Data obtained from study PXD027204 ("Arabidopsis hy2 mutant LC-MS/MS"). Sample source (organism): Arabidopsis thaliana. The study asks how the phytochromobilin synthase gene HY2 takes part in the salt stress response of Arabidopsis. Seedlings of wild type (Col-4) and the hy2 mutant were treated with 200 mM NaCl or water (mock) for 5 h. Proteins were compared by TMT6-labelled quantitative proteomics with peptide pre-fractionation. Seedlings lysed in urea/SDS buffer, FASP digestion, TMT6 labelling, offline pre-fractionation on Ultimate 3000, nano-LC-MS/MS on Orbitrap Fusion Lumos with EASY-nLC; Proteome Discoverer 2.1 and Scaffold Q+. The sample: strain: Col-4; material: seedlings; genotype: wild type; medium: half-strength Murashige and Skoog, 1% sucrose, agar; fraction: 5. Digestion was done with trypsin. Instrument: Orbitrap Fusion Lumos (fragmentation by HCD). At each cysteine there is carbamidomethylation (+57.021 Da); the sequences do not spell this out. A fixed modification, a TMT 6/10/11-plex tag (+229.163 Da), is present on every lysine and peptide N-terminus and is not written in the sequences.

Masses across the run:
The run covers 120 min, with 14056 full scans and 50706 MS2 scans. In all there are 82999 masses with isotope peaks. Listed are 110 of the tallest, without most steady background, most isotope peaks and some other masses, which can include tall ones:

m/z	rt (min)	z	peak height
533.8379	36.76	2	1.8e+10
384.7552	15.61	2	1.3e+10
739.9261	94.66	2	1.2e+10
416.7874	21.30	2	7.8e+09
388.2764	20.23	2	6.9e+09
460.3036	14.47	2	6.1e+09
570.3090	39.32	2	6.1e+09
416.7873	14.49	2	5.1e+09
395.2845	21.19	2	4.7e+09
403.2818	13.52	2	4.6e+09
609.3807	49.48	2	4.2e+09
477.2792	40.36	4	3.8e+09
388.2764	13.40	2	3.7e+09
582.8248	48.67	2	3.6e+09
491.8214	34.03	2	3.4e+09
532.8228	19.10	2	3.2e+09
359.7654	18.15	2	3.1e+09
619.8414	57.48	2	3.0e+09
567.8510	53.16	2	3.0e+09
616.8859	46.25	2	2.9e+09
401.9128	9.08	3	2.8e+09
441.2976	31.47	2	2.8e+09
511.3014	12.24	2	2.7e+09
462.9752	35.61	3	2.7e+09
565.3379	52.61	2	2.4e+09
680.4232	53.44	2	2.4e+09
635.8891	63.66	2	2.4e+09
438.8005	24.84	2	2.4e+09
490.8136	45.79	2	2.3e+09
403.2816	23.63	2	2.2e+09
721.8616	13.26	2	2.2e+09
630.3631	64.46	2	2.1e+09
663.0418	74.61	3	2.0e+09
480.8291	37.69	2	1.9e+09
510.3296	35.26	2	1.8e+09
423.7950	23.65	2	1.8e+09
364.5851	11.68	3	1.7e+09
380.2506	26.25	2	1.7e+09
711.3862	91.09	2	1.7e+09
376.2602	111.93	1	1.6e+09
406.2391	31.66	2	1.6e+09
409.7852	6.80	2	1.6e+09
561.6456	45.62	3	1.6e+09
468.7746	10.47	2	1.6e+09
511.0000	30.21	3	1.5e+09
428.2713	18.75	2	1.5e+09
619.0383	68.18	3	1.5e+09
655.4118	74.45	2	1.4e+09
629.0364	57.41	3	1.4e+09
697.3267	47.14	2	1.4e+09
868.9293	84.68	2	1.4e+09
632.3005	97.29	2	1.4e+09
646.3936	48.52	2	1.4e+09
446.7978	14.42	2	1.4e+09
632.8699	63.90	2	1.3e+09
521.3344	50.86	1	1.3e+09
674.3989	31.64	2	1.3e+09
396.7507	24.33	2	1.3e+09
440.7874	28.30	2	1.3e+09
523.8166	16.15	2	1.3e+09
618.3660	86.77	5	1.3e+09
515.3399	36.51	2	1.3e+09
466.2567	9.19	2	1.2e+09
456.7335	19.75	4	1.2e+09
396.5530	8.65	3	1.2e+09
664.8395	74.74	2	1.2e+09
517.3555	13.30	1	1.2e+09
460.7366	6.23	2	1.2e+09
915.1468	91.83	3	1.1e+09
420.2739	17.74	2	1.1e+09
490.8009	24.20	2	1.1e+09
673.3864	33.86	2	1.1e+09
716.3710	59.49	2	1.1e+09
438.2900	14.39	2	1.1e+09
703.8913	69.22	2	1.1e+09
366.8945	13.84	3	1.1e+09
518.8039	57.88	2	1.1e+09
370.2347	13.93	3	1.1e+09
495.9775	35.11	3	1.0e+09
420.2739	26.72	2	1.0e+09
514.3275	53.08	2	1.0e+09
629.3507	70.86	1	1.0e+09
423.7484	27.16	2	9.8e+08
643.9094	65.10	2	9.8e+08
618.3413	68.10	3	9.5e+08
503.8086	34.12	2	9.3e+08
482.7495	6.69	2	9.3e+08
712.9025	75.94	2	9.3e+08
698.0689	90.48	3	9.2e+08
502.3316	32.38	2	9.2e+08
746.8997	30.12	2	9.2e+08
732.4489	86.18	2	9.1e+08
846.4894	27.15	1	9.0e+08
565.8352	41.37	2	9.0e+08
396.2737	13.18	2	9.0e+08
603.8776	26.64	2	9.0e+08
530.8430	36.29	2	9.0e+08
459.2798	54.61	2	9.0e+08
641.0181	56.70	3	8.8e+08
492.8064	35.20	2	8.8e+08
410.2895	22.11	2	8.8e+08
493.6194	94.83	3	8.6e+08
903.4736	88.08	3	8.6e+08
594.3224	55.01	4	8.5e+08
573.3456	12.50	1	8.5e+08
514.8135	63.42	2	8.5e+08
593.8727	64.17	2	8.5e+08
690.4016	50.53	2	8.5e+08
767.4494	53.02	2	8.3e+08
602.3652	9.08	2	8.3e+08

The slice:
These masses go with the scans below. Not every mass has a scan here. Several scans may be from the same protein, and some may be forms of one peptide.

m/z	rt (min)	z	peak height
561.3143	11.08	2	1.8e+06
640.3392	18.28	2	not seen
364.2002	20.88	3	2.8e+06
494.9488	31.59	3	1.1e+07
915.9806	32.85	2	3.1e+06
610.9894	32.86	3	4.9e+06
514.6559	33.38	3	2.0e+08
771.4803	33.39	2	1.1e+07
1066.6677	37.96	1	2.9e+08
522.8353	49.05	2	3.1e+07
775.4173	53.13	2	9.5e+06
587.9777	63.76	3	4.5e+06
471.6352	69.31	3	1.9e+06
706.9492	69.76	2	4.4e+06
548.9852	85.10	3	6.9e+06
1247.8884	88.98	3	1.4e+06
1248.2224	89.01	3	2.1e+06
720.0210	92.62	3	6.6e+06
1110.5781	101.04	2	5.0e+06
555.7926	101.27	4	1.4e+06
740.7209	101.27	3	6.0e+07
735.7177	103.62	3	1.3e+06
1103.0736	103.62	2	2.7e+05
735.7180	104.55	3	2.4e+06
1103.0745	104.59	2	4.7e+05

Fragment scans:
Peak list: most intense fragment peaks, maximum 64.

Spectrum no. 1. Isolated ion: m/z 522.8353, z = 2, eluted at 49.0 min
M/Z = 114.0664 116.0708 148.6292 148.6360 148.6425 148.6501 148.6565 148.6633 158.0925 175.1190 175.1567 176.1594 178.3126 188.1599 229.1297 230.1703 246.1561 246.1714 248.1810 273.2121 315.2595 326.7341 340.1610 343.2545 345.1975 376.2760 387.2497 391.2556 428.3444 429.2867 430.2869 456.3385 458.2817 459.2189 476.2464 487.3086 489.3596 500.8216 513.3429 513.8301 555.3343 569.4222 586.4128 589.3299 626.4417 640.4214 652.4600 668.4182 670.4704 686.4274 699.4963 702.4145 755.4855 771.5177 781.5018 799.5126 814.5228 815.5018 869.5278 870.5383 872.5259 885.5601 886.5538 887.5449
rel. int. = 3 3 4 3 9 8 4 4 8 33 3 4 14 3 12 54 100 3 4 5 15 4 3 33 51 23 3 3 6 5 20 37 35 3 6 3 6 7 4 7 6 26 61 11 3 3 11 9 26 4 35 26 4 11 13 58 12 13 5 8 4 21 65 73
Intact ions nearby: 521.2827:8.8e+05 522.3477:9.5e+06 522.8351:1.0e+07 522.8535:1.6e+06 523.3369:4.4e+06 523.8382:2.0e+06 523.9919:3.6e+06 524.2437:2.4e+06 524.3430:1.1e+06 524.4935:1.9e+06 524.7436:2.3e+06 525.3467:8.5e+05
Peak annotations: y1+ = 175.1190, y2+ = 246.1561, y4+ = 476.2464, y5+ = 589.3299, y6+ = 702.4145, b1+ = 343.2545, b2+ = 456.3385, b3+ = 569.4222, b4+ = 670.4704, b5+ = 799.5126, y1-NH3+ = 158.0925, y2-NH3+ = 229.1297, y4-NH3+ = 459.2189, b4-H2O+ = 652.4600, b5-H2O+ = 781.5018, a1+ = 315.2595, a2+ = 428.3444, a5+ = 771.5177, precursor-H2O++ = 513.8301, tag ion = 230.1703
Peptide call: LIITEAR
Posterior probability: 85%
Close rivals: something else (15%)

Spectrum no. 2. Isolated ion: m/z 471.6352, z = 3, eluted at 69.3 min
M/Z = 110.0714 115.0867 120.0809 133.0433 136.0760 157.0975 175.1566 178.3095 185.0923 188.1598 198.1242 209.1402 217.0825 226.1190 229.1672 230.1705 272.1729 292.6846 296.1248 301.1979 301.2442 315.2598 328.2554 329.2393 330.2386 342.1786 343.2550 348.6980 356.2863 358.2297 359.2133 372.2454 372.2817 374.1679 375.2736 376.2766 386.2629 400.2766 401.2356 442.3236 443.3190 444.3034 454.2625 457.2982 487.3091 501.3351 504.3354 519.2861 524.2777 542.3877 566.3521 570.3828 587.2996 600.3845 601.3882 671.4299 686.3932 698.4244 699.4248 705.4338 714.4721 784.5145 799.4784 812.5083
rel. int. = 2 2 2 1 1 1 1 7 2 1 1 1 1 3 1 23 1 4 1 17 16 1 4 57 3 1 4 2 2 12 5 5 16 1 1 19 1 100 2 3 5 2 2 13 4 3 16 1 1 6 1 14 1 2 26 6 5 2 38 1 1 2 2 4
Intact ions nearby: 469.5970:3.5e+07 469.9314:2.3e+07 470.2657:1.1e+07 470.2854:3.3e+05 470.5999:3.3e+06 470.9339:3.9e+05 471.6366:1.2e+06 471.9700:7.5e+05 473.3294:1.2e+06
Peak annotations: y1+ = 376.2766, y2+ = 504.3354, y3+ = 601.3882, y3++ = 301.1979, y4+ = 714.4721, b1+ = 329.2393, b2+ = 400.2766, b3+ = 457.2982, b4+ = 570.3828, b5+ = 699.4248, b6+ = 812.5083, y2-NH3+ = 487.3091, y3-NH3++ = 292.6846, a1+ = 301.2442, a2+ = 372.2817, a4+ = 542.3877, a5+ = 671.4299, a6+ = 784.5145, int. PQ-CO = 198.1242, int. PQ = 226.1190, tag ion = 230.1705
Peptide call: VAGIELPQK
Posterior probability: 99%

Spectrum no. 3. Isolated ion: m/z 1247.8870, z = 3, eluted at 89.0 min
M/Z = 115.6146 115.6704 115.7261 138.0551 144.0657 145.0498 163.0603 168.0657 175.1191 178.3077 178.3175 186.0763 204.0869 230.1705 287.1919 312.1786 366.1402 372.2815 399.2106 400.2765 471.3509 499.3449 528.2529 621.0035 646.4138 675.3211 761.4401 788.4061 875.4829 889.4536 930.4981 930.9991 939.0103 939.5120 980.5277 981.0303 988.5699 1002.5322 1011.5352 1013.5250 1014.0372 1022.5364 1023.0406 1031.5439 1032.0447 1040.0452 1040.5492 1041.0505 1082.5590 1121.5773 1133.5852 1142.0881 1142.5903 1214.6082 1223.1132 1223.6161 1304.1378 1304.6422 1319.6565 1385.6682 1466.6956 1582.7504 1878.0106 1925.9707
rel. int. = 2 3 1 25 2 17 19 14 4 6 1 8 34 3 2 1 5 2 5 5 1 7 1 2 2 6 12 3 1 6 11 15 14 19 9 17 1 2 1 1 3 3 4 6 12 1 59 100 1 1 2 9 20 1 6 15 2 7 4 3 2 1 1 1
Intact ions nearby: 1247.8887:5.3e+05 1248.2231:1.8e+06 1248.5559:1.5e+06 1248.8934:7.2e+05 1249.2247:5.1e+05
Peak annotations: y1+ = 175.1191, y2+ = 312.1786, y3+ = 399.2106, y4+ = 528.2529, y5+ = 675.3211, y6+ = 788.4061, y7+ = 889.4536, y8+ = 1002.5322, b1+ = 287.1919, b2+ = 400.2765, b3+ = 499.3449, b4+ = 646.4138, b5+ = 761.4401, b6+ = 875.4829, b7+ = 988.5699, a2+ = 372.2815, a3+ = 471.3509, HexNAc fragment oxonium = 138.0551, HexNAc fragment oxonium = 144.0657, HexNAc-2H2O oxonium = 168.0657, HexNAc-H2O oxonium = 186.0763, HexNAc oxonium = 204.0869, HexHexNAc oxonium = 366.1402, Y0++ = 939.0103, Y1++ = 1040.5492, Y2++ = 1142.0881, Y3++ = 1223.1132, Y4++ = 1304.1378, tag ion = 230.1705, Y0++ isotope = 939.5120, Y1++ isotope = 1041.0505, Y2++ isotope = 1142.5903, Y3++ isotope = 1223.6161
Peptide call: GLVFDN(+1864.63)ITIFESHR
Posterior probability: 90%

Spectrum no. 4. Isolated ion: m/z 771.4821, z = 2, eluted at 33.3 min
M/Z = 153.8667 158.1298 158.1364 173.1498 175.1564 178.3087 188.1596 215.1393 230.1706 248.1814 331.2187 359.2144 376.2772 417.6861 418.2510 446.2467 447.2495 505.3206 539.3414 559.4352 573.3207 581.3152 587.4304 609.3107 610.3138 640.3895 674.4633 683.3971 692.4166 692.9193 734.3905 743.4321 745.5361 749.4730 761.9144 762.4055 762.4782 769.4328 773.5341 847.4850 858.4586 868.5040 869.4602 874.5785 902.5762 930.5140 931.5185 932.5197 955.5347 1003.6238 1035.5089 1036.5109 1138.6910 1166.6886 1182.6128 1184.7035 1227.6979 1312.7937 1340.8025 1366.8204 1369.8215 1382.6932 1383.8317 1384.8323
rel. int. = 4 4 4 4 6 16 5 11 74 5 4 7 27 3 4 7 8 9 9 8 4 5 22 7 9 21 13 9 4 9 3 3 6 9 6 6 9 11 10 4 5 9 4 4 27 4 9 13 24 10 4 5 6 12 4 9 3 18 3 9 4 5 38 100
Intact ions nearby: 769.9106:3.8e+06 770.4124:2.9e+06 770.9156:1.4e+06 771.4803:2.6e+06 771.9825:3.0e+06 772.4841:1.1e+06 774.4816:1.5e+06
Peak annotations: y1+ = 376.2772, y2+ = 539.3414, y3+ = 640.3895, y4+ = 769.4328, y5+ = 868.5040, y6+ = 955.5347, b1+ = 587.4304, b2+ = 674.4633, b3+ = 773.5341, b4+ = 902.5762, b5+ = 1003.6238, b6+ = 1166.6886, a1+ = 559.4352, a3+ = 745.5361, a4+ = 874.5785, a6+ = 1138.6910, precursor-H2O++ = 762.4782, tag ion = 230.1706
Peptide call: KSVETYK
Posterior probability: 99%

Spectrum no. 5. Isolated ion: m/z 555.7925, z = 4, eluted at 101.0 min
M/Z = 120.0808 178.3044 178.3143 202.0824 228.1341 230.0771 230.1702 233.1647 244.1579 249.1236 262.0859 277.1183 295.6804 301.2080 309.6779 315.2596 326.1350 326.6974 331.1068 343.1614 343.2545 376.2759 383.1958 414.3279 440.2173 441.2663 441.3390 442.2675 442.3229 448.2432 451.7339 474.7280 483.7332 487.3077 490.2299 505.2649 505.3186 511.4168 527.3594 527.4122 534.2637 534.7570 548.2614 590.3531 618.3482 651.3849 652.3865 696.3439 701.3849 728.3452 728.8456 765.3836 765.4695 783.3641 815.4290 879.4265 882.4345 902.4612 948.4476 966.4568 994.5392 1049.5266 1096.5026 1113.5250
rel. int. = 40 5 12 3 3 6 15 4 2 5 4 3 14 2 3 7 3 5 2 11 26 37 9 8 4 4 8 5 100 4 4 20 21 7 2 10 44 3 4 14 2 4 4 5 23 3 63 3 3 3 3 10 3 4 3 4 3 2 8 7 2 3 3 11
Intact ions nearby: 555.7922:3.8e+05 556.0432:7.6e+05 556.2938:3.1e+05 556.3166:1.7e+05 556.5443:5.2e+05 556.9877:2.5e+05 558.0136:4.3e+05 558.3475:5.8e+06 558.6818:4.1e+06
Peak annotations: y1+ = 376.2759, y2+ = 505.3186, y3+ = 652.3865, y3++ = 326.6974, y4+ = 765.4695, y6+ = 994.5392, b1+ = 301.2080, b2+ = 448.2432, b3+ = 505.2649, b4+ = 618.3482, b5+ = 765.3836, b6+ = 879.4265, b7+ = 966.4568, b8+ = 1113.5250, y2-H2O+ = 487.3077, y2-H2O++ = 244.1579, b3-CH4SO+ = 441.2663, b5-CH4SO+ = 701.3849, b6-CH4SO+ = 815.4290, b7-CH4SO+ = 902.4612, b7-H2O+ = 948.4476, b8-CH4SO+ = 1049.5266, b8-NH3+ = 1096.5026, a4+ = 590.3531, int. NS = 202.0824, int. IN = 228.1341, int. ND = 230.0771, int. FE-CO = 249.1236, int. M(+15.99)N = 262.0859, int. FE = 277.1183, int. IND = 343.1614, int. FIND = 490.2299, imm F = 120.0808, tag ion = 230.1702
Peptide call: AM(+15.99)GIM(+15.99)NSFINDIFEK
Posterior probability: 99%

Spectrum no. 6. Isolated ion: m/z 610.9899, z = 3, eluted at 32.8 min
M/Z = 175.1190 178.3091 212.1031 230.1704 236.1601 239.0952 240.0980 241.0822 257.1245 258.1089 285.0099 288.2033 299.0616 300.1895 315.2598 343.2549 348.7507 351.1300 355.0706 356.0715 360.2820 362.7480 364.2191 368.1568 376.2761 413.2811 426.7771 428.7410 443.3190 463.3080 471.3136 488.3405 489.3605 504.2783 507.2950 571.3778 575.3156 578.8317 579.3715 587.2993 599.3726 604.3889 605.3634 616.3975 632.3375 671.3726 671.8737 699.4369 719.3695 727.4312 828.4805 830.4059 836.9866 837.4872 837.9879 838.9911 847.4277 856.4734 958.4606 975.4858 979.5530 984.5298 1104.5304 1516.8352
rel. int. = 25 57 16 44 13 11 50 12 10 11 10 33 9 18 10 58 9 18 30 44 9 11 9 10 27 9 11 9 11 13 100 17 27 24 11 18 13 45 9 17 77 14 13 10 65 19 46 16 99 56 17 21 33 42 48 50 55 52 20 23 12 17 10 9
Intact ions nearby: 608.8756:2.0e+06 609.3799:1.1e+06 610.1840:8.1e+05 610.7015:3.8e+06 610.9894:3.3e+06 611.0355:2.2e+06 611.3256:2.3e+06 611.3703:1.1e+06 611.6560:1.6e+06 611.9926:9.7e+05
Peak annotations: y1+ = 175.1190, y2+ = 288.2033, y4+ = 504.2783, y5+ = 575.3156, y6+ = 632.3375, y7+ = 719.3695, y8+ = 847.4277, y9+ = 975.4858, y10+ = 1104.5304, b1+ = 343.2549, b2+ = 471.3136, b3+ = 599.3726, b4+ = 727.4312, b5+ = 856.4734, b6+ = 984.5298, y8-NH3+ = 830.4059, y9-NH3+ = 958.4606, a1+ = 315.2598, a2+ = 443.3190, a3+ = 571.3778, a4+ = 699.4369, a5+ = 828.4805, int. QE-H2O = 240.0980, int. QQ = 257.1245, int. QE = 258.1089, tag ion = 230.1704
Peptide call: LQQQEQQSGASELR
Posterior probability: 99%

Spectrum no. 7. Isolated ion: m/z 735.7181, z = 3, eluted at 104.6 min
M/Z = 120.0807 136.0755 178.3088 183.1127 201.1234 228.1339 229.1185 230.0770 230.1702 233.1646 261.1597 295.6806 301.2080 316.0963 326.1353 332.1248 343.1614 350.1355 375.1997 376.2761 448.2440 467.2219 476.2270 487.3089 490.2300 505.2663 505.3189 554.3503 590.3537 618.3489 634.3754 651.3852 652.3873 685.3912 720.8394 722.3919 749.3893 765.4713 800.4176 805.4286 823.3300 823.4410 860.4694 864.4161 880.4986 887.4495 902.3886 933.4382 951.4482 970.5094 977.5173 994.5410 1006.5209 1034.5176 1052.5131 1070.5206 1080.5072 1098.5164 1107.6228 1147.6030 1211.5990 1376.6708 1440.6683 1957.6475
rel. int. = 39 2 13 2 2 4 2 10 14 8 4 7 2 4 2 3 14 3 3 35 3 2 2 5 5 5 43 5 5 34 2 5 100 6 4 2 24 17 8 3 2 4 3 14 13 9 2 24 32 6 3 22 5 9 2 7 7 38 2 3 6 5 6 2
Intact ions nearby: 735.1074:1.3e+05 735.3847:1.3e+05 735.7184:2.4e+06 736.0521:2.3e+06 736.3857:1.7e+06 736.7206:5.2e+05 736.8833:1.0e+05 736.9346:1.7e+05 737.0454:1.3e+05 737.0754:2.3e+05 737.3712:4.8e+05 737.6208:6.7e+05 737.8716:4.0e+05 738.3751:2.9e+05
Relative to scan 5, the neutral mass is about 15.01 Da lighter. Recurring here: scan 5's b2+, b3+, b4+, y1+, y2+, y3+, y4+ and y6+. Shifted by that mass: that scan's b6+ to 864.4161, b7+ to 951.4482, b8+ to 1098.5164.
Peak annotations: y1+ = 376.2761, y2+ = 505.3189, y3+ = 652.3873, y4+ = 765.4713, y5+ = 880.4986, y6+ = 994.5410, y7+ = 1107.6228, b1+ = 301.2080, b2+ = 448.2440, b3+ = 505.2663, b4+ = 618.3489, b5+ = 749.3893, b6+ = 864.4161, b7+ = 951.4482, b8+ = 1098.5164, b9+ = 1211.5990, b11+ = 1440.6683, y2-H2O+ = 487.3089, y3-H2O+ = 634.3754, y6-NH3+ = 977.5173, b4-CH4SO+ = 554.3503, b5-CH4SO+ = 685.3912, b6-CH4SO+ = 800.4176, b7-CH4SO+ = 887.4495, b7-H2O+ = 933.4382, b8-CH4SO+ = 1034.5176, b8-H2O+ = 1080.5072, b9-CH4SO+ = 1147.6030, b11-CH4SO+ = 1376.6708, a4+ = 590.3537, a8+ = 1070.5206, int. DI-CO = 201.1234, int. IN = 228.1339, int. DI = 229.1185, int. ND = 230.0770, int. FI-CO = 233.1646, int. FI = 261.1597, int. N(+0.98)SF-H2O = 332.1248, int. IND = 343.1614, int. N(+0.98)SF = 350.1355, int. FIND = 490.2300, imm F = 120.0807, tag ion = 230.1702
Peptide call: AM(+15.99)GIMN(+0.98)SFINDIFEK
Posterior probability: 99%

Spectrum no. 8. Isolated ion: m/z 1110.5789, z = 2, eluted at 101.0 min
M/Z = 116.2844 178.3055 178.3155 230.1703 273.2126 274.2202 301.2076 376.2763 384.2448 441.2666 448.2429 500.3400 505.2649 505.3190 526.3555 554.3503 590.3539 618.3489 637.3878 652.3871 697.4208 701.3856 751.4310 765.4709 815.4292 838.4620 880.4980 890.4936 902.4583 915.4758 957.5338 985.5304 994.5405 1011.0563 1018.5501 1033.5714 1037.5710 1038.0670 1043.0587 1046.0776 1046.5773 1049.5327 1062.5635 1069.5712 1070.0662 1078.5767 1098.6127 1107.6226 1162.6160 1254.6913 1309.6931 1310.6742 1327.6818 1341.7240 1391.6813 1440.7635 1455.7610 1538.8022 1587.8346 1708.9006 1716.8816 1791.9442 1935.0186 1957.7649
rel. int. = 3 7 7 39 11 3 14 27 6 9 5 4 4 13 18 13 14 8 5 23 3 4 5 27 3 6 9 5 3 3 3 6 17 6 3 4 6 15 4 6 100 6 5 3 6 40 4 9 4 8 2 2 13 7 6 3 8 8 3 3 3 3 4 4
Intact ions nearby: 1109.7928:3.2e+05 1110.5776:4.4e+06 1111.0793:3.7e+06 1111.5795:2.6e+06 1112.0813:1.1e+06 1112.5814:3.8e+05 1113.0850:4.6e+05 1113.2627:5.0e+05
Same neutral mass as scan 5, at another charge and at about the same time. The peaks in common include that scan's b2+, b3+, b4+, y1+, y2+, y3+, y4+ and y6+.
Peak annotations: y1+ = 376.2763, y2+ = 505.3190, y3+ = 652.3871, y4+ = 765.4709, y5+ = 880.4980, y6+ = 994.5405, y7+ = 1107.6226, y8+ = 1254.6913, y9+ = 1341.7240, y10+ = 1455.7610, b1+ = 301.2076, b2+ = 448.2429, b3+ = 505.2649, b4+ = 618.3489, y11-CH4SO+ = 1538.8022, y13-CH4SO+ = 1708.9006, b2-CH4SO+ = 384.2448, b3-CH4SO+ = 441.2666, b4-CH4SO+ = 554.3503, b5-CH4SO+ = 701.3856, b6-CH4SO+ = 815.4292, b7-CH4SO+ = 902.4583, b8-CH4SO+ = 1049.5327, b9-CH4SO+ = 1162.6160, b11-CH4SO+ = 1391.6813, a1+ = 273.2126, a4+ = 590.3539, precursor-CH4SO++ = 1078.5767, tag ion = 230.1703
Peptide call: AM(+15.99)GIM(+15.99)NSFINDIFEK
Posterior probability: 99%

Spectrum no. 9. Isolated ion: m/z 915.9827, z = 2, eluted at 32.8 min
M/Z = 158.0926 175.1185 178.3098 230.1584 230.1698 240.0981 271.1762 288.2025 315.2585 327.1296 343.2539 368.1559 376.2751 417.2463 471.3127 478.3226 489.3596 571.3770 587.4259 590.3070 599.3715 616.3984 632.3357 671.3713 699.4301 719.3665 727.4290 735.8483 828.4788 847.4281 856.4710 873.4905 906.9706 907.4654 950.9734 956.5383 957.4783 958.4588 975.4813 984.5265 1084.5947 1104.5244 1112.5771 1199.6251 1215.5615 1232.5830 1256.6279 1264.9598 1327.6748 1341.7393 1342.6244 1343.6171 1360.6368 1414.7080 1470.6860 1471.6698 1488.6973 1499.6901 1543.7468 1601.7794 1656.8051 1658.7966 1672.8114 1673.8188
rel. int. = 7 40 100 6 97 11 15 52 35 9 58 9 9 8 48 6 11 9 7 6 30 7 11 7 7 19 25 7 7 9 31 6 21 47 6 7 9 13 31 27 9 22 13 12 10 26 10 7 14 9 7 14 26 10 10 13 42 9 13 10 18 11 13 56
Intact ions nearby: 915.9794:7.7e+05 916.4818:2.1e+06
Same neutral mass as scan 6, in a different charge state and at about the same time. Shared peaks include that scan's b6+, y1+, y2+, y6+, y7+, y8+, y9+ and y10+.
Peak annotations: y1+ = 175.1185, y2+ = 288.2025, y3+ = 417.2463, y6+ = 632.3357, y7+ = 719.3665, y8+ = 847.4281, y9+ = 975.4813, y10+ = 1104.5244, y11+ = 1232.5830, y12+ = 1360.6368, y13+ = 1488.6973, b1+ = 343.2539, b2+ = 471.3127, b3+ = 599.3715, b4+ = 727.4290, b5+ = 856.4710, b6+ = 984.5265, b7+ = 1112.5771, b8+ = 1199.6251, b9+ = 1256.6279, b10+ = 1327.6748, b11+ = 1414.7080, b12+ = 1543.7468, y1-NH3+ = 158.0926, y2-NH3+ = 271.1762, y9-H2O+ = 957.4783, y9-NH3+ = 958.4588, y11-NH3+ = 1215.5615, y12-H2O+ = 1342.6244, y12-NH3+ = 1343.6171, y13-H2O+ = 1470.6860, y13-NH3+ = 1471.6698, y13-H2O++ = 735.8483, a1+ = 315.2585, a3+ = 571.3770, a4+ = 699.4301, a5+ = 828.4788, a6+ = 956.5383, a7+ = 1084.5947, precursor-H2O++ = 906.9706, precursor-NH3++ = 907.4654, tag ion = 230.1698
Peptide call: LQQQEQQSGASELR
Posterior probability: 99%

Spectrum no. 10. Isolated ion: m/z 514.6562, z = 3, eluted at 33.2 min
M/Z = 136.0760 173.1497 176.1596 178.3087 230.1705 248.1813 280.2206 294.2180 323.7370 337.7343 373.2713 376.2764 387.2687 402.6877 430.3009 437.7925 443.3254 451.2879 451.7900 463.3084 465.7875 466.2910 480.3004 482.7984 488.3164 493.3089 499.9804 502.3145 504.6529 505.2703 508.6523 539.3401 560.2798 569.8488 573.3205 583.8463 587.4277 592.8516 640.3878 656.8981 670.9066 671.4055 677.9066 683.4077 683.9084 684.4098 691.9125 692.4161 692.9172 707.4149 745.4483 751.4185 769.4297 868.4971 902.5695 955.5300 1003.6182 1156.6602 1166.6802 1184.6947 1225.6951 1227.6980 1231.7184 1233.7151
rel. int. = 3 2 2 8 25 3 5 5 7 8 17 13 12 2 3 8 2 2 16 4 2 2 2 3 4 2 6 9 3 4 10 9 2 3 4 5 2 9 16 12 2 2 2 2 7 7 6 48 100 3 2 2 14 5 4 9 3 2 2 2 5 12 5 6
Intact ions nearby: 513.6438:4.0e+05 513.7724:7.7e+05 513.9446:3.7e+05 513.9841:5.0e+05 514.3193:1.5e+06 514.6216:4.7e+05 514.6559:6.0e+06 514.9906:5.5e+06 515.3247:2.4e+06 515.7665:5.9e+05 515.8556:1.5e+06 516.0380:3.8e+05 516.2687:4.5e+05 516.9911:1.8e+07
Same neutral mass as scan 4, at another charge and at about the same time. Shared peaks include that scan's b5+, b6+, y1+, y2+, y3+, y4+, y5+ and y6+.
Peak annotations: y1+ = 376.2764, y2+ = 539.3401, y3+ = 640.3878, y4+ = 769.4297, y5+ = 868.4971, y6+ = 955.5300, b1+ = 587.4277, b1++ = 294.2180, b2++ = 337.7343, b3++ = 387.2687, b4+ = 902.5695, b4++ = 451.7900, b5+ = 1003.6182, b5++ = 502.3145, b6+ = 1166.6802, b6++ = 583.8463, y4-H2O+ = 751.4185, b5-H2O++ = 493.3089, precursor-H2O+++ = 508.6523, imm Y = 136.0760, tag ion = 230.1705
Peptide call: KSVETYK
Posterior probability: 99%

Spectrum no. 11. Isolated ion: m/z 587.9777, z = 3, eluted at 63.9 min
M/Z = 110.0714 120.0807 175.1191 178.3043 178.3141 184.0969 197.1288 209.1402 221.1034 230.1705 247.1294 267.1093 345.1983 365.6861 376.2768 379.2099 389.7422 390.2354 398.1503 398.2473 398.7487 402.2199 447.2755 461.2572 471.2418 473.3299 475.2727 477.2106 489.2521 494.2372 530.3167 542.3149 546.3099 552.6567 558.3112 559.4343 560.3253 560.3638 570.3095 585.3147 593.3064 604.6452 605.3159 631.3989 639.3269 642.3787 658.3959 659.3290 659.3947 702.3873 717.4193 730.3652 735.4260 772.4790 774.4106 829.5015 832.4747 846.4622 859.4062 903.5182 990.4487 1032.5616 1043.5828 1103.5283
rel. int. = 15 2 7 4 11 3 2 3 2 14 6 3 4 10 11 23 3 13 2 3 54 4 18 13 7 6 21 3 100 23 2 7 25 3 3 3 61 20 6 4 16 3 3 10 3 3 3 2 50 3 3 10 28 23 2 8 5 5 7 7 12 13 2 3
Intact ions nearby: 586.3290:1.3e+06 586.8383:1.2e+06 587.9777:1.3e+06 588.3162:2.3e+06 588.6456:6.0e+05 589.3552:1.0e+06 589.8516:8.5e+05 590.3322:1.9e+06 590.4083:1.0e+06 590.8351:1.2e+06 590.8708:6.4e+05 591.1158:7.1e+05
Peak annotations: y1+ = 175.1191, y3+ = 379.2099, y4+ = 494.2372, y5+ = 593.3064, y6+ = 730.3652, y6++ = 365.6861, y7+ = 859.4062, y8+ = 990.4487, y9+ = 1103.5283, b4+ = 546.3099, b5+ = 659.3947, b6+ = 772.4790, b7+ = 903.5182, b8+ = 1032.5616, b9++ = 585.3147, y4-NH3+ = 477.2106, a5+ = 631.3989, int. MEH = 398.1503, imm H = 110.0714, imm F = 120.0807, tag ion = 230.1705
Peptide call: ATSGIIMEHVN(+0.98)GFR
Posterior probability: 99%

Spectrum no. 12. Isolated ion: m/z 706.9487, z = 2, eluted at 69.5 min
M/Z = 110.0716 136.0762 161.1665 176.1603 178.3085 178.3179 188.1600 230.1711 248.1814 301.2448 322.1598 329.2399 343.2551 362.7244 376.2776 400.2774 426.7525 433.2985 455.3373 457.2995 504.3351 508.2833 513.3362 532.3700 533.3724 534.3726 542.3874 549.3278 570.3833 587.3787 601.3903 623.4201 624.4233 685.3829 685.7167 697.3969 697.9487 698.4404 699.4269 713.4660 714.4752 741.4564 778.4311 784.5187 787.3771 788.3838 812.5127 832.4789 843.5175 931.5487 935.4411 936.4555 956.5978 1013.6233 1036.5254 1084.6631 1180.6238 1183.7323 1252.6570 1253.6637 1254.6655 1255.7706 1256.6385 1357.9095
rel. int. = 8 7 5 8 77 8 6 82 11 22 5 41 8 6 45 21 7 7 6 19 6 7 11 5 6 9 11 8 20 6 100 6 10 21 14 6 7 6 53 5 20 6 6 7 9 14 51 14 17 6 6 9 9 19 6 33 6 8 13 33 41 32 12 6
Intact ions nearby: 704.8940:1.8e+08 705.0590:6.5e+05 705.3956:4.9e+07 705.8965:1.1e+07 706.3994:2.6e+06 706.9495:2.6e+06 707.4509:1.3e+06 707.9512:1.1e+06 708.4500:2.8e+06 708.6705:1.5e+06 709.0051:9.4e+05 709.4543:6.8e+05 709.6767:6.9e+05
Same neutral mass as scan 2, at another charge and at about the same time. Recurring here: scan 2's b3+, b4+, b5+, b6+, y1+, y2+, y3+ and y4+.
Peak annotations: y1+ = 376.2776, y2+ = 504.3351, y3+ = 601.3903, y4+ = 714.4752, y5+ = 843.5175, y6+ = 956.5978, y7+ = 1013.6233, y8+ = 1084.6631, b1+ = 329.2399, b2+ = 400.2774, b3+ = 457.2995, b4+ = 570.3833, b5+ = 699.4269, b6+ = 812.5127, a1+ = 301.2448, a4+ = 542.3874, a6+ = 784.5187, precursor-H2O++ = 697.9487, precursor-NH3++ = 698.4404, tag ion = 230.1711
Peptide call: VAGIELPQK
Posterior probability: 99%

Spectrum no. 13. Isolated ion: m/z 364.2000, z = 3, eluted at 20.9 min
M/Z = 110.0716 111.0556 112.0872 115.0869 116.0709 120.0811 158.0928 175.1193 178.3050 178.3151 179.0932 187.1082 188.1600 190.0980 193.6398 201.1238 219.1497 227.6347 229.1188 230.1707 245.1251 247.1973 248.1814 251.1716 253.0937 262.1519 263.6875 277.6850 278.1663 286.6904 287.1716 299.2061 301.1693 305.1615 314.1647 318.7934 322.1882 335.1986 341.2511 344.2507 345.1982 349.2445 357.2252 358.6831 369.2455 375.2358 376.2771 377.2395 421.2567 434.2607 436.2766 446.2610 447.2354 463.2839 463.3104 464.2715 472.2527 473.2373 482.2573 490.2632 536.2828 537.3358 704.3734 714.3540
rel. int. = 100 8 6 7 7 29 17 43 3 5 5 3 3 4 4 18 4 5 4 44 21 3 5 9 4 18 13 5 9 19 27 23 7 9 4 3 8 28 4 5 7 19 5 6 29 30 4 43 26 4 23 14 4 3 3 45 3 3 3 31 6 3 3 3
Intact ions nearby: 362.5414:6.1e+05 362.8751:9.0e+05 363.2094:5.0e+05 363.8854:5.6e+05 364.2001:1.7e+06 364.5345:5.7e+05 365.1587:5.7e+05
Peak annotations: y1+ = 175.1193, y2+ = 262.1519, y3+ = 375.2358, y4+ = 490.2632, y5++ = 314.1647, y6+ = 714.3540, b1+ = 377.2395, b2+ = 464.2715, b3++ = 301.1693, b4++ = 358.6831, y1-NH3+ = 158.0928, y2-NH3+ = 245.1251, y3-H2O+ = 357.2252, y4-H2O+ = 472.2527, y4-NH3+ = 473.2373, y5-H2O++ = 305.1615, b2-H2O+ = 446.2610, a1+ = 349.2445, a2+ = 436.2766, int. IS = 201.1238, int. DI = 229.1188, int. HD = 253.0937, imm H = 110.0716, imm R-NH3 = 112.0872, imm F = 120.0811, tag ion = 230.1707
Peptide call: FSHDISR
Posterior probability: 99%

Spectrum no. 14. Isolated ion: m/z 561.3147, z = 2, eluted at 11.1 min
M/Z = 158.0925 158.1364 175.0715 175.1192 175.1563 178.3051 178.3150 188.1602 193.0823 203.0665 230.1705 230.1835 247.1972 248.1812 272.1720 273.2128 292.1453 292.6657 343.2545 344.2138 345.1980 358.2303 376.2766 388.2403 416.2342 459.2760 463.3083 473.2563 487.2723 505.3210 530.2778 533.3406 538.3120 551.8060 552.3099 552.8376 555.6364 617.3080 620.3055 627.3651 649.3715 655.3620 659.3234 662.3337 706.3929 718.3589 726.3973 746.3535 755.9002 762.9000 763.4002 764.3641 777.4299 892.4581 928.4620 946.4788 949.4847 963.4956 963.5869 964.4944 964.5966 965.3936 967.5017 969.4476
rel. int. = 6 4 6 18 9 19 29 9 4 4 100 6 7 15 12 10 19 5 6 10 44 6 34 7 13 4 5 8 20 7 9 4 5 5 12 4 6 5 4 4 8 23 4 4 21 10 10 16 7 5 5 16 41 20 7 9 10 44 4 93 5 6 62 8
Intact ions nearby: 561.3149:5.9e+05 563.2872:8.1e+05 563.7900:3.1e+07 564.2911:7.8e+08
Peak annotations: y1+ = 376.2766, y2+ = 505.3210, y4+ = 649.3715, y5+ = 706.3929, y6+ = 777.4299, b1+ = 345.1980, b2+ = 416.2342, b3+ = 473.2563, b4+ = 530.2778, b5+ = 617.3080, b6+ = 746.3535, a2+ = 388.2403, a6+ = 718.3589, precursor-H2O++ = 552.3099, tag ion = 230.1705
Peptide call: DAGGSEK
Posterior probability: 99%

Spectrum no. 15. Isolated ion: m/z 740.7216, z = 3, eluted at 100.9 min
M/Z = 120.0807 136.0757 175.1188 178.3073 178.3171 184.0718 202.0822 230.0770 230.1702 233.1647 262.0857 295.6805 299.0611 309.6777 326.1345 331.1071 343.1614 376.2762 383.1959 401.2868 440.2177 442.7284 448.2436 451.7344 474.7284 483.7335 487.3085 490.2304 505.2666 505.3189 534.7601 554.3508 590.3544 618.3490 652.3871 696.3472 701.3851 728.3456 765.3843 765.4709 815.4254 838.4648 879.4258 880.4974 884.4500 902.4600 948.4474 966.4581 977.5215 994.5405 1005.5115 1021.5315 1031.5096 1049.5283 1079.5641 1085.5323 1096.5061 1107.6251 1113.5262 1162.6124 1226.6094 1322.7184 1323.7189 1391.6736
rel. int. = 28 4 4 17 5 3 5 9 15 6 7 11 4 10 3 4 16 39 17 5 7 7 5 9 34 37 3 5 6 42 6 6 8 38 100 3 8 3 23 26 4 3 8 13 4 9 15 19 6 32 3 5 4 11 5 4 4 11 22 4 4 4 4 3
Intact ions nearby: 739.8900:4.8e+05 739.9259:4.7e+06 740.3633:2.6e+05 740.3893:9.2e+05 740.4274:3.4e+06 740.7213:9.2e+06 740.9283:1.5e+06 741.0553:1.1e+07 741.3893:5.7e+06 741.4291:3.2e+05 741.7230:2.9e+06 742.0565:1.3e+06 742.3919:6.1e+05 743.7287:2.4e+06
Same neutral mass as scan 8, at another charge and at about the same time. The peaks in common include scan 8's b4+, y1+, y2+, y3+, y4+, y5+, y6+ and y7+.
Peak annotations: y1+ = 376.2762, y2+ = 505.3189, y3+ = 652.3871, y4+ = 765.4709, y5+ = 880.4974, y6+ = 994.5405, y7+ = 1107.6251, b2+ = 448.2436, b3+ = 505.2666, b4+ = 618.3490, b5+ = 765.3843, b6+ = 879.4258, b7+ = 966.4581, b8+ = 1113.5262, b9+ = 1226.6094, y2-H2O+ = 487.3085, y6-NH3+ = 977.5215, y9-H2O+ = 1323.7189, b4-CH4SO+ = 554.3508, b5-CH4SO+ = 701.3851, b6-CH4SO+ = 815.4254, b7-CH4SO+ = 902.4600, b7-H2O+ = 948.4474, b8-CH4SO+ = 1049.5283, b8-NH3+ = 1096.5061, b9-CH4SO+ = 1162.6124, a4+ = 590.3544, a8+ = 1085.5323, int. NS-H2O = 184.0718, int. NS = 202.0822, int. ND = 230.0770, int. M(+15.99)N = 262.0857, int. IND = 343.1614, int. FIND = 490.2304, imm F = 120.0807, tag ion = 230.1702
Peptide call: AM(+15.99)GIM(+15.99)NSFINDIFEK
Posterior probability: 99%

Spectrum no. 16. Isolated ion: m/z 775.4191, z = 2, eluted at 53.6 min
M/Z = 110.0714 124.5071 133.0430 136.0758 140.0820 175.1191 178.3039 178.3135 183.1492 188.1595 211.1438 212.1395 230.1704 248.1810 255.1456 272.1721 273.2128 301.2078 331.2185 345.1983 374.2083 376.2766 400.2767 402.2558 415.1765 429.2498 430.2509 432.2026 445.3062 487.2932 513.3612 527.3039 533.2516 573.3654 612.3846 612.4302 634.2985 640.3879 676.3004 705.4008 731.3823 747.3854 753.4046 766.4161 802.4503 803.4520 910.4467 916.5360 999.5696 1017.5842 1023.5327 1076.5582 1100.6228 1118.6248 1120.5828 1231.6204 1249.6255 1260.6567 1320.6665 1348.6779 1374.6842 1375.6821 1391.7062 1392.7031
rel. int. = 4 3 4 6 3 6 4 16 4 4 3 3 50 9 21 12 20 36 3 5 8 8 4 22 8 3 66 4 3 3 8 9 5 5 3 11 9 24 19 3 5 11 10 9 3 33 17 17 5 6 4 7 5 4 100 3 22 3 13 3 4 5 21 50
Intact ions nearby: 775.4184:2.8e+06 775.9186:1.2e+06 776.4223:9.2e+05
Peak annotations: y1+ = 175.1191, y2+ = 272.1721, y3+ = 432.2026, y4+ = 533.2516, y5+ = 634.2985, y6+ = 747.3854, y7+ = 910.4467, y8+ = 1023.5327, y9+ = 1120.5828, y10+ = 1249.6255, b1+ = 301.2078, b2+ = 430.2509, b3+ = 527.3039, b4+ = 640.3879, b5+ = 803.4520, b6+ = 916.5360, b7+ = 1017.5842, b8+ = 1118.6248, y2-NH3+ = 255.1456, y3-NH3+ = 415.1765, y10-H2O+ = 1231.6204, b7-H2O+ = 999.5696, b8-H2O+ = 1100.6228, b9-H2O+ = 1260.6567, a1+ = 273.2128, a2+ = 402.2558, precursor-H2O++ = 766.4161, int. PI-CO = 183.1492, int. PI = 211.1438, int. PIY = 374.2083, int. PIYI = 487.2932, imm C(cam) = 133.0430, imm Y = 136.0758, tag ion = 230.1704
Peptide call: AEPIYITTCPR
Posterior probability: 99%

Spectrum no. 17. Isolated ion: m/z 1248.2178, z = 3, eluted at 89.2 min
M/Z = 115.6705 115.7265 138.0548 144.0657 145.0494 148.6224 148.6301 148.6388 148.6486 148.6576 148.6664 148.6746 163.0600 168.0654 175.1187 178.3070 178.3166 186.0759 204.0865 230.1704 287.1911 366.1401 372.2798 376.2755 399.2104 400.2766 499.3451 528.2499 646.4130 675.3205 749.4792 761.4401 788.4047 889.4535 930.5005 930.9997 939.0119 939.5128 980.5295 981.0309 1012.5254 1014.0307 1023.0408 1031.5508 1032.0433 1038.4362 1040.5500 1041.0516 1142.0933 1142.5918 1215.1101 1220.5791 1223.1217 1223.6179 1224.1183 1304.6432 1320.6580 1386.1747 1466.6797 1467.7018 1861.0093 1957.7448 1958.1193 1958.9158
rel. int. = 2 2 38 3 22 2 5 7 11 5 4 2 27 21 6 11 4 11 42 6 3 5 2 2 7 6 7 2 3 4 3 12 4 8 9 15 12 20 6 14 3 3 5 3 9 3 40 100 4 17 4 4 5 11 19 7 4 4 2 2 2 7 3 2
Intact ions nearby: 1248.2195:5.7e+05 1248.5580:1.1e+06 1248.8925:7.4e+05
Peak annotations: y1+ = 175.1187, y3+ = 399.2104, y4+ = 528.2499, y5+ = 675.3205, y6+ = 788.4047, y7+ = 889.4535, b1+ = 287.1911, b2+ = 400.2766, b3+ = 499.3451, b4+ = 646.4130, b5+ = 761.4401, a2+ = 372.2798, HexNAc fragment oxonium = 138.0548, HexNAc fragment oxonium = 144.0657, HexNAc-2H2O oxonium = 168.0654, HexNAc-H2O oxonium = 186.0759, HexNAc oxonium = 204.0865, HexHexNAc oxonium = 366.1401, Y0++ = 939.0119, Y1++ = 1040.5500, Y2++ = 1142.0933, Y3++ = 1223.1217, tag ion = 230.1704, Y0++ isotope = 939.5128, Y1++ isotope = 1041.0516, Y2++ isotope = 1142.5918, Y3++ isotope = 1223.6179, Y3++ 2nd isotope = 1224.1183
Peptide call: GLVFDN(+1864.63)ITIFESHR at M+1
Posterior probability: 90%

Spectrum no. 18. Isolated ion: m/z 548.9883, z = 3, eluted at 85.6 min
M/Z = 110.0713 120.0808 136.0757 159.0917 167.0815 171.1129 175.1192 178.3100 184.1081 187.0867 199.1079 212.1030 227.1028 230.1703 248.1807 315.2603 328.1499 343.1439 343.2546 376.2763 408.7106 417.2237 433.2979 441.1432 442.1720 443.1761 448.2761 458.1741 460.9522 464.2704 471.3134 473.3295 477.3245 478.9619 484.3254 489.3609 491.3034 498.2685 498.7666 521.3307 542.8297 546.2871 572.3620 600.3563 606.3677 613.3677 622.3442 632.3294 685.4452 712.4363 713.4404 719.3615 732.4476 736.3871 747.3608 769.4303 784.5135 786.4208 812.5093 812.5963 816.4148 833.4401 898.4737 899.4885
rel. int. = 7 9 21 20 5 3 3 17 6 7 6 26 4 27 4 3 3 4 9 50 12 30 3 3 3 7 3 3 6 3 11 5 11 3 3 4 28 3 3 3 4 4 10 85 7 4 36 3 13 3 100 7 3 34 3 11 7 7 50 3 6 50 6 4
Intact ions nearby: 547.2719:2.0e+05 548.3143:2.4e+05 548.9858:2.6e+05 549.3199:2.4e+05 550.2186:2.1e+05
Peak annotations: y1+ = 376.2763, y2+ = 491.3034, y3+ = 622.3442, y4+ = 736.3871, y5+ = 833.4401, y5++ = 417.2237, b1+ = 343.2546, b2+ = 471.3134, b3+ = 600.3563, b4+ = 713.4404, b5+ = 812.5093, y4-NH3+ = 719.3615, y5-NH3+ = 816.4148, y5-NH3++ = 408.7106, a1+ = 315.2603, a3+ = 572.3620, a4+ = 685.4452, a5+ = 784.5135, int. PN-CO = 184.1081, int. PN = 212.1030, int. PNM = 343.1439, int. PNMD = 458.1741, tag ion = 230.1703
Peptide call: LQELVPNMDK
Posterior probability: 99%

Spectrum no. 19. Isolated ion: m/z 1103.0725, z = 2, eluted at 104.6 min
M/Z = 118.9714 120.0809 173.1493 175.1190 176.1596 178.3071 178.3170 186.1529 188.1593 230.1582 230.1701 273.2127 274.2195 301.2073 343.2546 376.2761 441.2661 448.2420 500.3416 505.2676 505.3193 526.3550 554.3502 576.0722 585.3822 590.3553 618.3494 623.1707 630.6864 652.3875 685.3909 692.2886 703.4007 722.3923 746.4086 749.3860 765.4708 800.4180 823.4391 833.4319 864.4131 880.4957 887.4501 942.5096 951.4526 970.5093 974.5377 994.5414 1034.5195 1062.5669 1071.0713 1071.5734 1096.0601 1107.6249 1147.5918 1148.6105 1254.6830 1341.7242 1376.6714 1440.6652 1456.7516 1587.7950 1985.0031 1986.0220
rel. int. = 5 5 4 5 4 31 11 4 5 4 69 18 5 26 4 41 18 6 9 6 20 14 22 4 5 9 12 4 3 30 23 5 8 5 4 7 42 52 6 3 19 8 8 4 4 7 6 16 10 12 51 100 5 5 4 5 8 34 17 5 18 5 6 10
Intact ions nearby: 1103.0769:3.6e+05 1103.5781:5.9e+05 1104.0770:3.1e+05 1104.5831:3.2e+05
The same neutral mass as scan 7, at another charge and at about the same time. The peaks in common include scan 7's b11+, y1+, y2+, y3+, y4+, y5+, y6+ and y7+.
Peak annotations: y1+ = 376.2761, y2+ = 505.3193, y3+ = 652.3875, y4+ = 765.4708, y5+ = 880.4957, y6+ = 994.5414, y7+ = 1107.6249, y8+ = 1254.6830, y9+ = 1341.7242, y10+ = 1456.7516, y11+ = 1587.7950, b1+ = 301.2073, b2+ = 448.2420, b3+ = 505.2676, b4+ = 618.3494, b5+ = 749.3860, b6+ = 864.4131, b7+ = 951.4526, b11+ = 1440.6652, b3-CH4SO+ = 441.2661, b4-CH4SO+ = 554.3502, b5-CH4SO+ = 685.3909, b6-CH4SO+ = 800.4180, b7-CH4SO+ = 887.4501, b8-CH4SO+ = 1034.5195, b11-CH4SO+ = 1376.6714, a1+ = 273.2127, a4+ = 590.3553, precursor-CH4SO++ = 1071.0713, imm F = 120.0809, tag ion = 230.1701, precursor-CH4SO++ isotope = 1071.5734
Peptide call: AM(+15.99)GIMN(+0.98)SFINDIFEK
Posterior probability: 99%

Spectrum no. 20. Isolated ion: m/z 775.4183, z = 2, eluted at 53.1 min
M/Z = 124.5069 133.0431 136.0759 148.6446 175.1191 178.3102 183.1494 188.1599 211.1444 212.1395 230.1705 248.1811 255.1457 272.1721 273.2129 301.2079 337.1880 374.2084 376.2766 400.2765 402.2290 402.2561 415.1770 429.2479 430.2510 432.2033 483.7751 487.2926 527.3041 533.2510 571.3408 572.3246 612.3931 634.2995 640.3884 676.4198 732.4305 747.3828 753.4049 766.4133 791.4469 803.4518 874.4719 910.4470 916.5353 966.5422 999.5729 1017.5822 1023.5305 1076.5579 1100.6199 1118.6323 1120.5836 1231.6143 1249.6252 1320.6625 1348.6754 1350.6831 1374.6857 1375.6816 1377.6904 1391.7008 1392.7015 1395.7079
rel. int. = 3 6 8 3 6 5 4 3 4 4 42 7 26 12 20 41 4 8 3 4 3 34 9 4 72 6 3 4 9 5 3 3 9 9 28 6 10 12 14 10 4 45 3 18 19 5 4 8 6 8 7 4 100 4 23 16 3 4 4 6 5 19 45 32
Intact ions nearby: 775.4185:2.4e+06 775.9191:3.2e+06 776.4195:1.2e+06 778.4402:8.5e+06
The same precursor as scan 16. Shared peaks include that scan's y3+, y4+, y5+, y6+, y7+, y8+, y9+ and y10+.
Peak annotations: y1+ = 175.1191, y2+ = 272.1721, y3+ = 432.2033, y4+ = 533.2510, y5+ = 634.2995, y6+ = 747.3828, y7+ = 910.4470, y8+ = 1023.5305, y9+ = 1120.5836, y10+ = 1249.6252, b1+ = 301.2079, b2+ = 430.2510, b3+ = 527.3041, b4+ = 640.3884, b5+ = 803.4518, b6+ = 916.5353, b7+ = 1017.5822, b8+ = 1118.6323, y2-NH3+ = 255.1457, y3-NH3+ = 415.1770, y10-H2O+ = 1231.6143, b7-H2O+ = 999.5729, b8-H2O+ = 1100.6199, a1+ = 273.2129, a2+ = 402.2561, a4+ = 612.3931, precursor-H2O++ = 766.4133, int. PI-CO = 183.1494, int. PI = 211.1444, int. PIY = 374.2084, int. PIYI = 487.2926, imm C(cam) = 133.0431, imm Y = 136.0759, tag ion = 230.1705
Peptide call: AEPIYITTCPR
Posterior probability: 99%

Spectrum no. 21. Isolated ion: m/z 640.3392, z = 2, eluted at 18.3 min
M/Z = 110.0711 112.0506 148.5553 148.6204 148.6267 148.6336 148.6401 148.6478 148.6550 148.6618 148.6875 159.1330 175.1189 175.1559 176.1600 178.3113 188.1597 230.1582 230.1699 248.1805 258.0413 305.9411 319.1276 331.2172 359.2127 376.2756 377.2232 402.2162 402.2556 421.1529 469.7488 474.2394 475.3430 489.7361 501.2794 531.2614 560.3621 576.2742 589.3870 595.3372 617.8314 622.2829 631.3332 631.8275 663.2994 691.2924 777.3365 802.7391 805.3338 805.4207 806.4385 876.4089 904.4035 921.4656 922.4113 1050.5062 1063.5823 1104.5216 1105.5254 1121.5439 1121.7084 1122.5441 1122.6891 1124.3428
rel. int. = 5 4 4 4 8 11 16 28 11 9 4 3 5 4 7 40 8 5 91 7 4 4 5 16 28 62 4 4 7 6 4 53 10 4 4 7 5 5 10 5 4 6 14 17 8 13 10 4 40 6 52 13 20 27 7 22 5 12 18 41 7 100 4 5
Peak annotations: y1+ = 376.2756, y2+ = 475.3430, y3+ = 589.3870, y5+ = 806.4385, y6+ = 921.4656, b1+ = 359.2127, b2+ = 474.2394, b3+ = 531.2614, b4+ = 691.2924, b5+ = 805.3338, b6+ = 904.4035, a1+ = 331.2172, a4+ = 663.2994, a5+ = 777.3365, a6+ = 876.4089, precursor-H2O++ = 631.3332, precursor-NH3++ = 631.8275, tag ion = 230.1699
Peptide call: EDGCNVK
Posterior probability: 99%

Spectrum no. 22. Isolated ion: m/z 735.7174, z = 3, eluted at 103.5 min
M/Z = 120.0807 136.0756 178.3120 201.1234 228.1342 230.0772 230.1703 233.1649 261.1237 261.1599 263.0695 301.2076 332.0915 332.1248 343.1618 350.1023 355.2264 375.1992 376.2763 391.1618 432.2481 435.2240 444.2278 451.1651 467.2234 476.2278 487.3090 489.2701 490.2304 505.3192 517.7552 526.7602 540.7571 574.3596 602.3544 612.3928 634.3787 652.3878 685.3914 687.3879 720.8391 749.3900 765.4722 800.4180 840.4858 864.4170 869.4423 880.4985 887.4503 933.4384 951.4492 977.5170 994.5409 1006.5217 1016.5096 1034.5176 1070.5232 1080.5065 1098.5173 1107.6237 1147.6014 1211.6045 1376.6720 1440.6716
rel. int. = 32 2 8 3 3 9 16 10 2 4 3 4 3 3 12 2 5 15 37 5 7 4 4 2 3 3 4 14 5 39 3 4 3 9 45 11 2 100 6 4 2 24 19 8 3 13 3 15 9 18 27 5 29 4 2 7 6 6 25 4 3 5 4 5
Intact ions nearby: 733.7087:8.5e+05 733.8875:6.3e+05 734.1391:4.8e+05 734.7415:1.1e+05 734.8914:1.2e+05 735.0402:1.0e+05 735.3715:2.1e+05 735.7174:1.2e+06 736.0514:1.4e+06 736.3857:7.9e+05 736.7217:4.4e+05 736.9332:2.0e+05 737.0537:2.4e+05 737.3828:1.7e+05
The same neutral mass as scan 19, in a different charge state. A modification may sit on another residue here, which would move the fragments between the two sites. Recurring here: that scan's b11+, y1+, y2+, y3+, y4+, y5+, y6+ and y7+.
Peak annotations: y1+ = 376.2763, y2+ = 505.3192, y3+ = 652.3878, y4+ = 765.4722, y5+ = 880.4985, y6+ = 994.5409, y7+ = 1107.6237, y13++ = 887.4503, b1+ = 301.2076, b2+ = 432.2481, b3+ = 489.2701, b4+ = 602.3544, b5+ = 749.3900, b6+ = 864.4170, b7+ = 951.4492, b8+ = 1098.5173, b9+ = 1211.6045, b11+ = 1440.6716, y2-H2O+ = 487.3090, y3-H2O+ = 634.3787, y6-NH3+ = 977.5170, b5-CH4SO+ = 685.3914, b6-CH4SO+ = 800.4180, b7-H2O+ = 933.4384, b8-CH4SO+ = 1034.5176, b8-H2O+ = 1080.5065, b9-CH4SO+ = 1147.6014, b11-CH4SO+ = 1376.6720, a4+ = 574.3596, a8+ = 1070.5232, int. IN = 228.1342, int. ND = 230.0772, int. FI-CO = 233.1649, int. FI = 261.1599, int. M(+15.99)N(+0.98) = 263.0695, int. M(+15.99)N(+0.98)S-H2O = 332.0915, int. IND = 343.1618, int. M(+15.99)N(+0.98)S = 350.1023, int. FIND = 490.2304, imm F = 120.0807, tag ion = 230.1703
Peptide call: AMGIM(+15.99)N(+0.98)SFINDIFEK
Posterior probability: 99%

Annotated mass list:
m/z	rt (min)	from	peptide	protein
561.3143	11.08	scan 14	DAGGSEK	At2g37470
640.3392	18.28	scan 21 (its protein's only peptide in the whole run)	EDGCNVK	BGLU40 (or a close relative) (rests on one peptide)
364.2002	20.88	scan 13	FSHDISR	BZIP domain-containing protein (A0A178WMD0)
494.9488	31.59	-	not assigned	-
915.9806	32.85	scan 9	LQQQEQQSGASELR	BZIP domain-containing protein (A0A178WMD0)
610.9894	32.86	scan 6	LQQQEQQSGASELR	BZIP domain-containing protein (A0A178WMD0)
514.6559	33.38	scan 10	KSVETYK	At2g37470 (or a close relative)
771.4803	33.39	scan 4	KSVETYK	At2g37470 (or a close relative)
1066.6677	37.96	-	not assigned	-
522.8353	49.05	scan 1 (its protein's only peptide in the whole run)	LIITEAR	4CL1 (rests on one peptide)
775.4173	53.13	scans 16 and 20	AEPIYITTCPR	F15B8.20
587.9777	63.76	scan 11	ATSGIIMEHVN(+0.98)GFR	F15B8.20
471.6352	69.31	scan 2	VAGIELPQK	KPNB1
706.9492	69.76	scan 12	VAGIELPQK	KPNB1
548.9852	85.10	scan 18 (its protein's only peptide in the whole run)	LQELVPNMDK	BHLH130 (or a close relative) (rests on one peptide)
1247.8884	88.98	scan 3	GLVFDN(+1864.63)ITIFESHR	F15B8.20
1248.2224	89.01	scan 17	GLVFDN(+1864.63)ITIFESHR at M+1	F15B8.20
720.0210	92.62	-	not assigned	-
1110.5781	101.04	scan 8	AM(+15.99)GIM(+15.99)NSFINDIFEK	At2g37470 (or a close relative)
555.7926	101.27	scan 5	AM(+15.99)GIM(+15.99)NSFINDIFEK	At2g37470 (or a close relative)
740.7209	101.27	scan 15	AM(+15.99)GIM(+15.99)NSFINDIFEK	At2g37470 (or a close relative)
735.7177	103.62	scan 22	AMGIM(+15.99)N(+0.98)SFINDIFEK	At2g37470 (or a close relative)
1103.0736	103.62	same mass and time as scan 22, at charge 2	AMGIM(+15.99)N(+0.98)SFINDIFEK	At2g37470 (or a close relative)
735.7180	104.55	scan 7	AM(+15.99)GIMN(+0.98)SFINDIFEK	At2g37470 (or a close relative)
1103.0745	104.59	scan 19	AM(+15.99)GIMN(+0.98)SFINDIFEK	At2g37470 (or a close relative)

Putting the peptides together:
- Scans 3, 11, 16, 17 and 20: 3 peptides of Uncharacterized protein F15B8.20 (F15B8.20, Q9SVZ3). These scans cover residues 286-299, 334-344 and 416-429 of its 614 residues.
- Scans 4, 5, 7, 8, 10, 14, 15, 19 and 22: 3 peptides of Histone H2B.4 (At2g37470, Q9ZUS0). These scans cover residues 34-40, 47-53 and 73-87 of its 138 residues. 2 of the peptides could also come from a close relative.
- Scans 6, 9 and 13: 2 peptides of BZIP domain-containing protein (At1g06070, A0A178WMD0). These scans cover residues 56-62 and 386-399 of its 423 residues.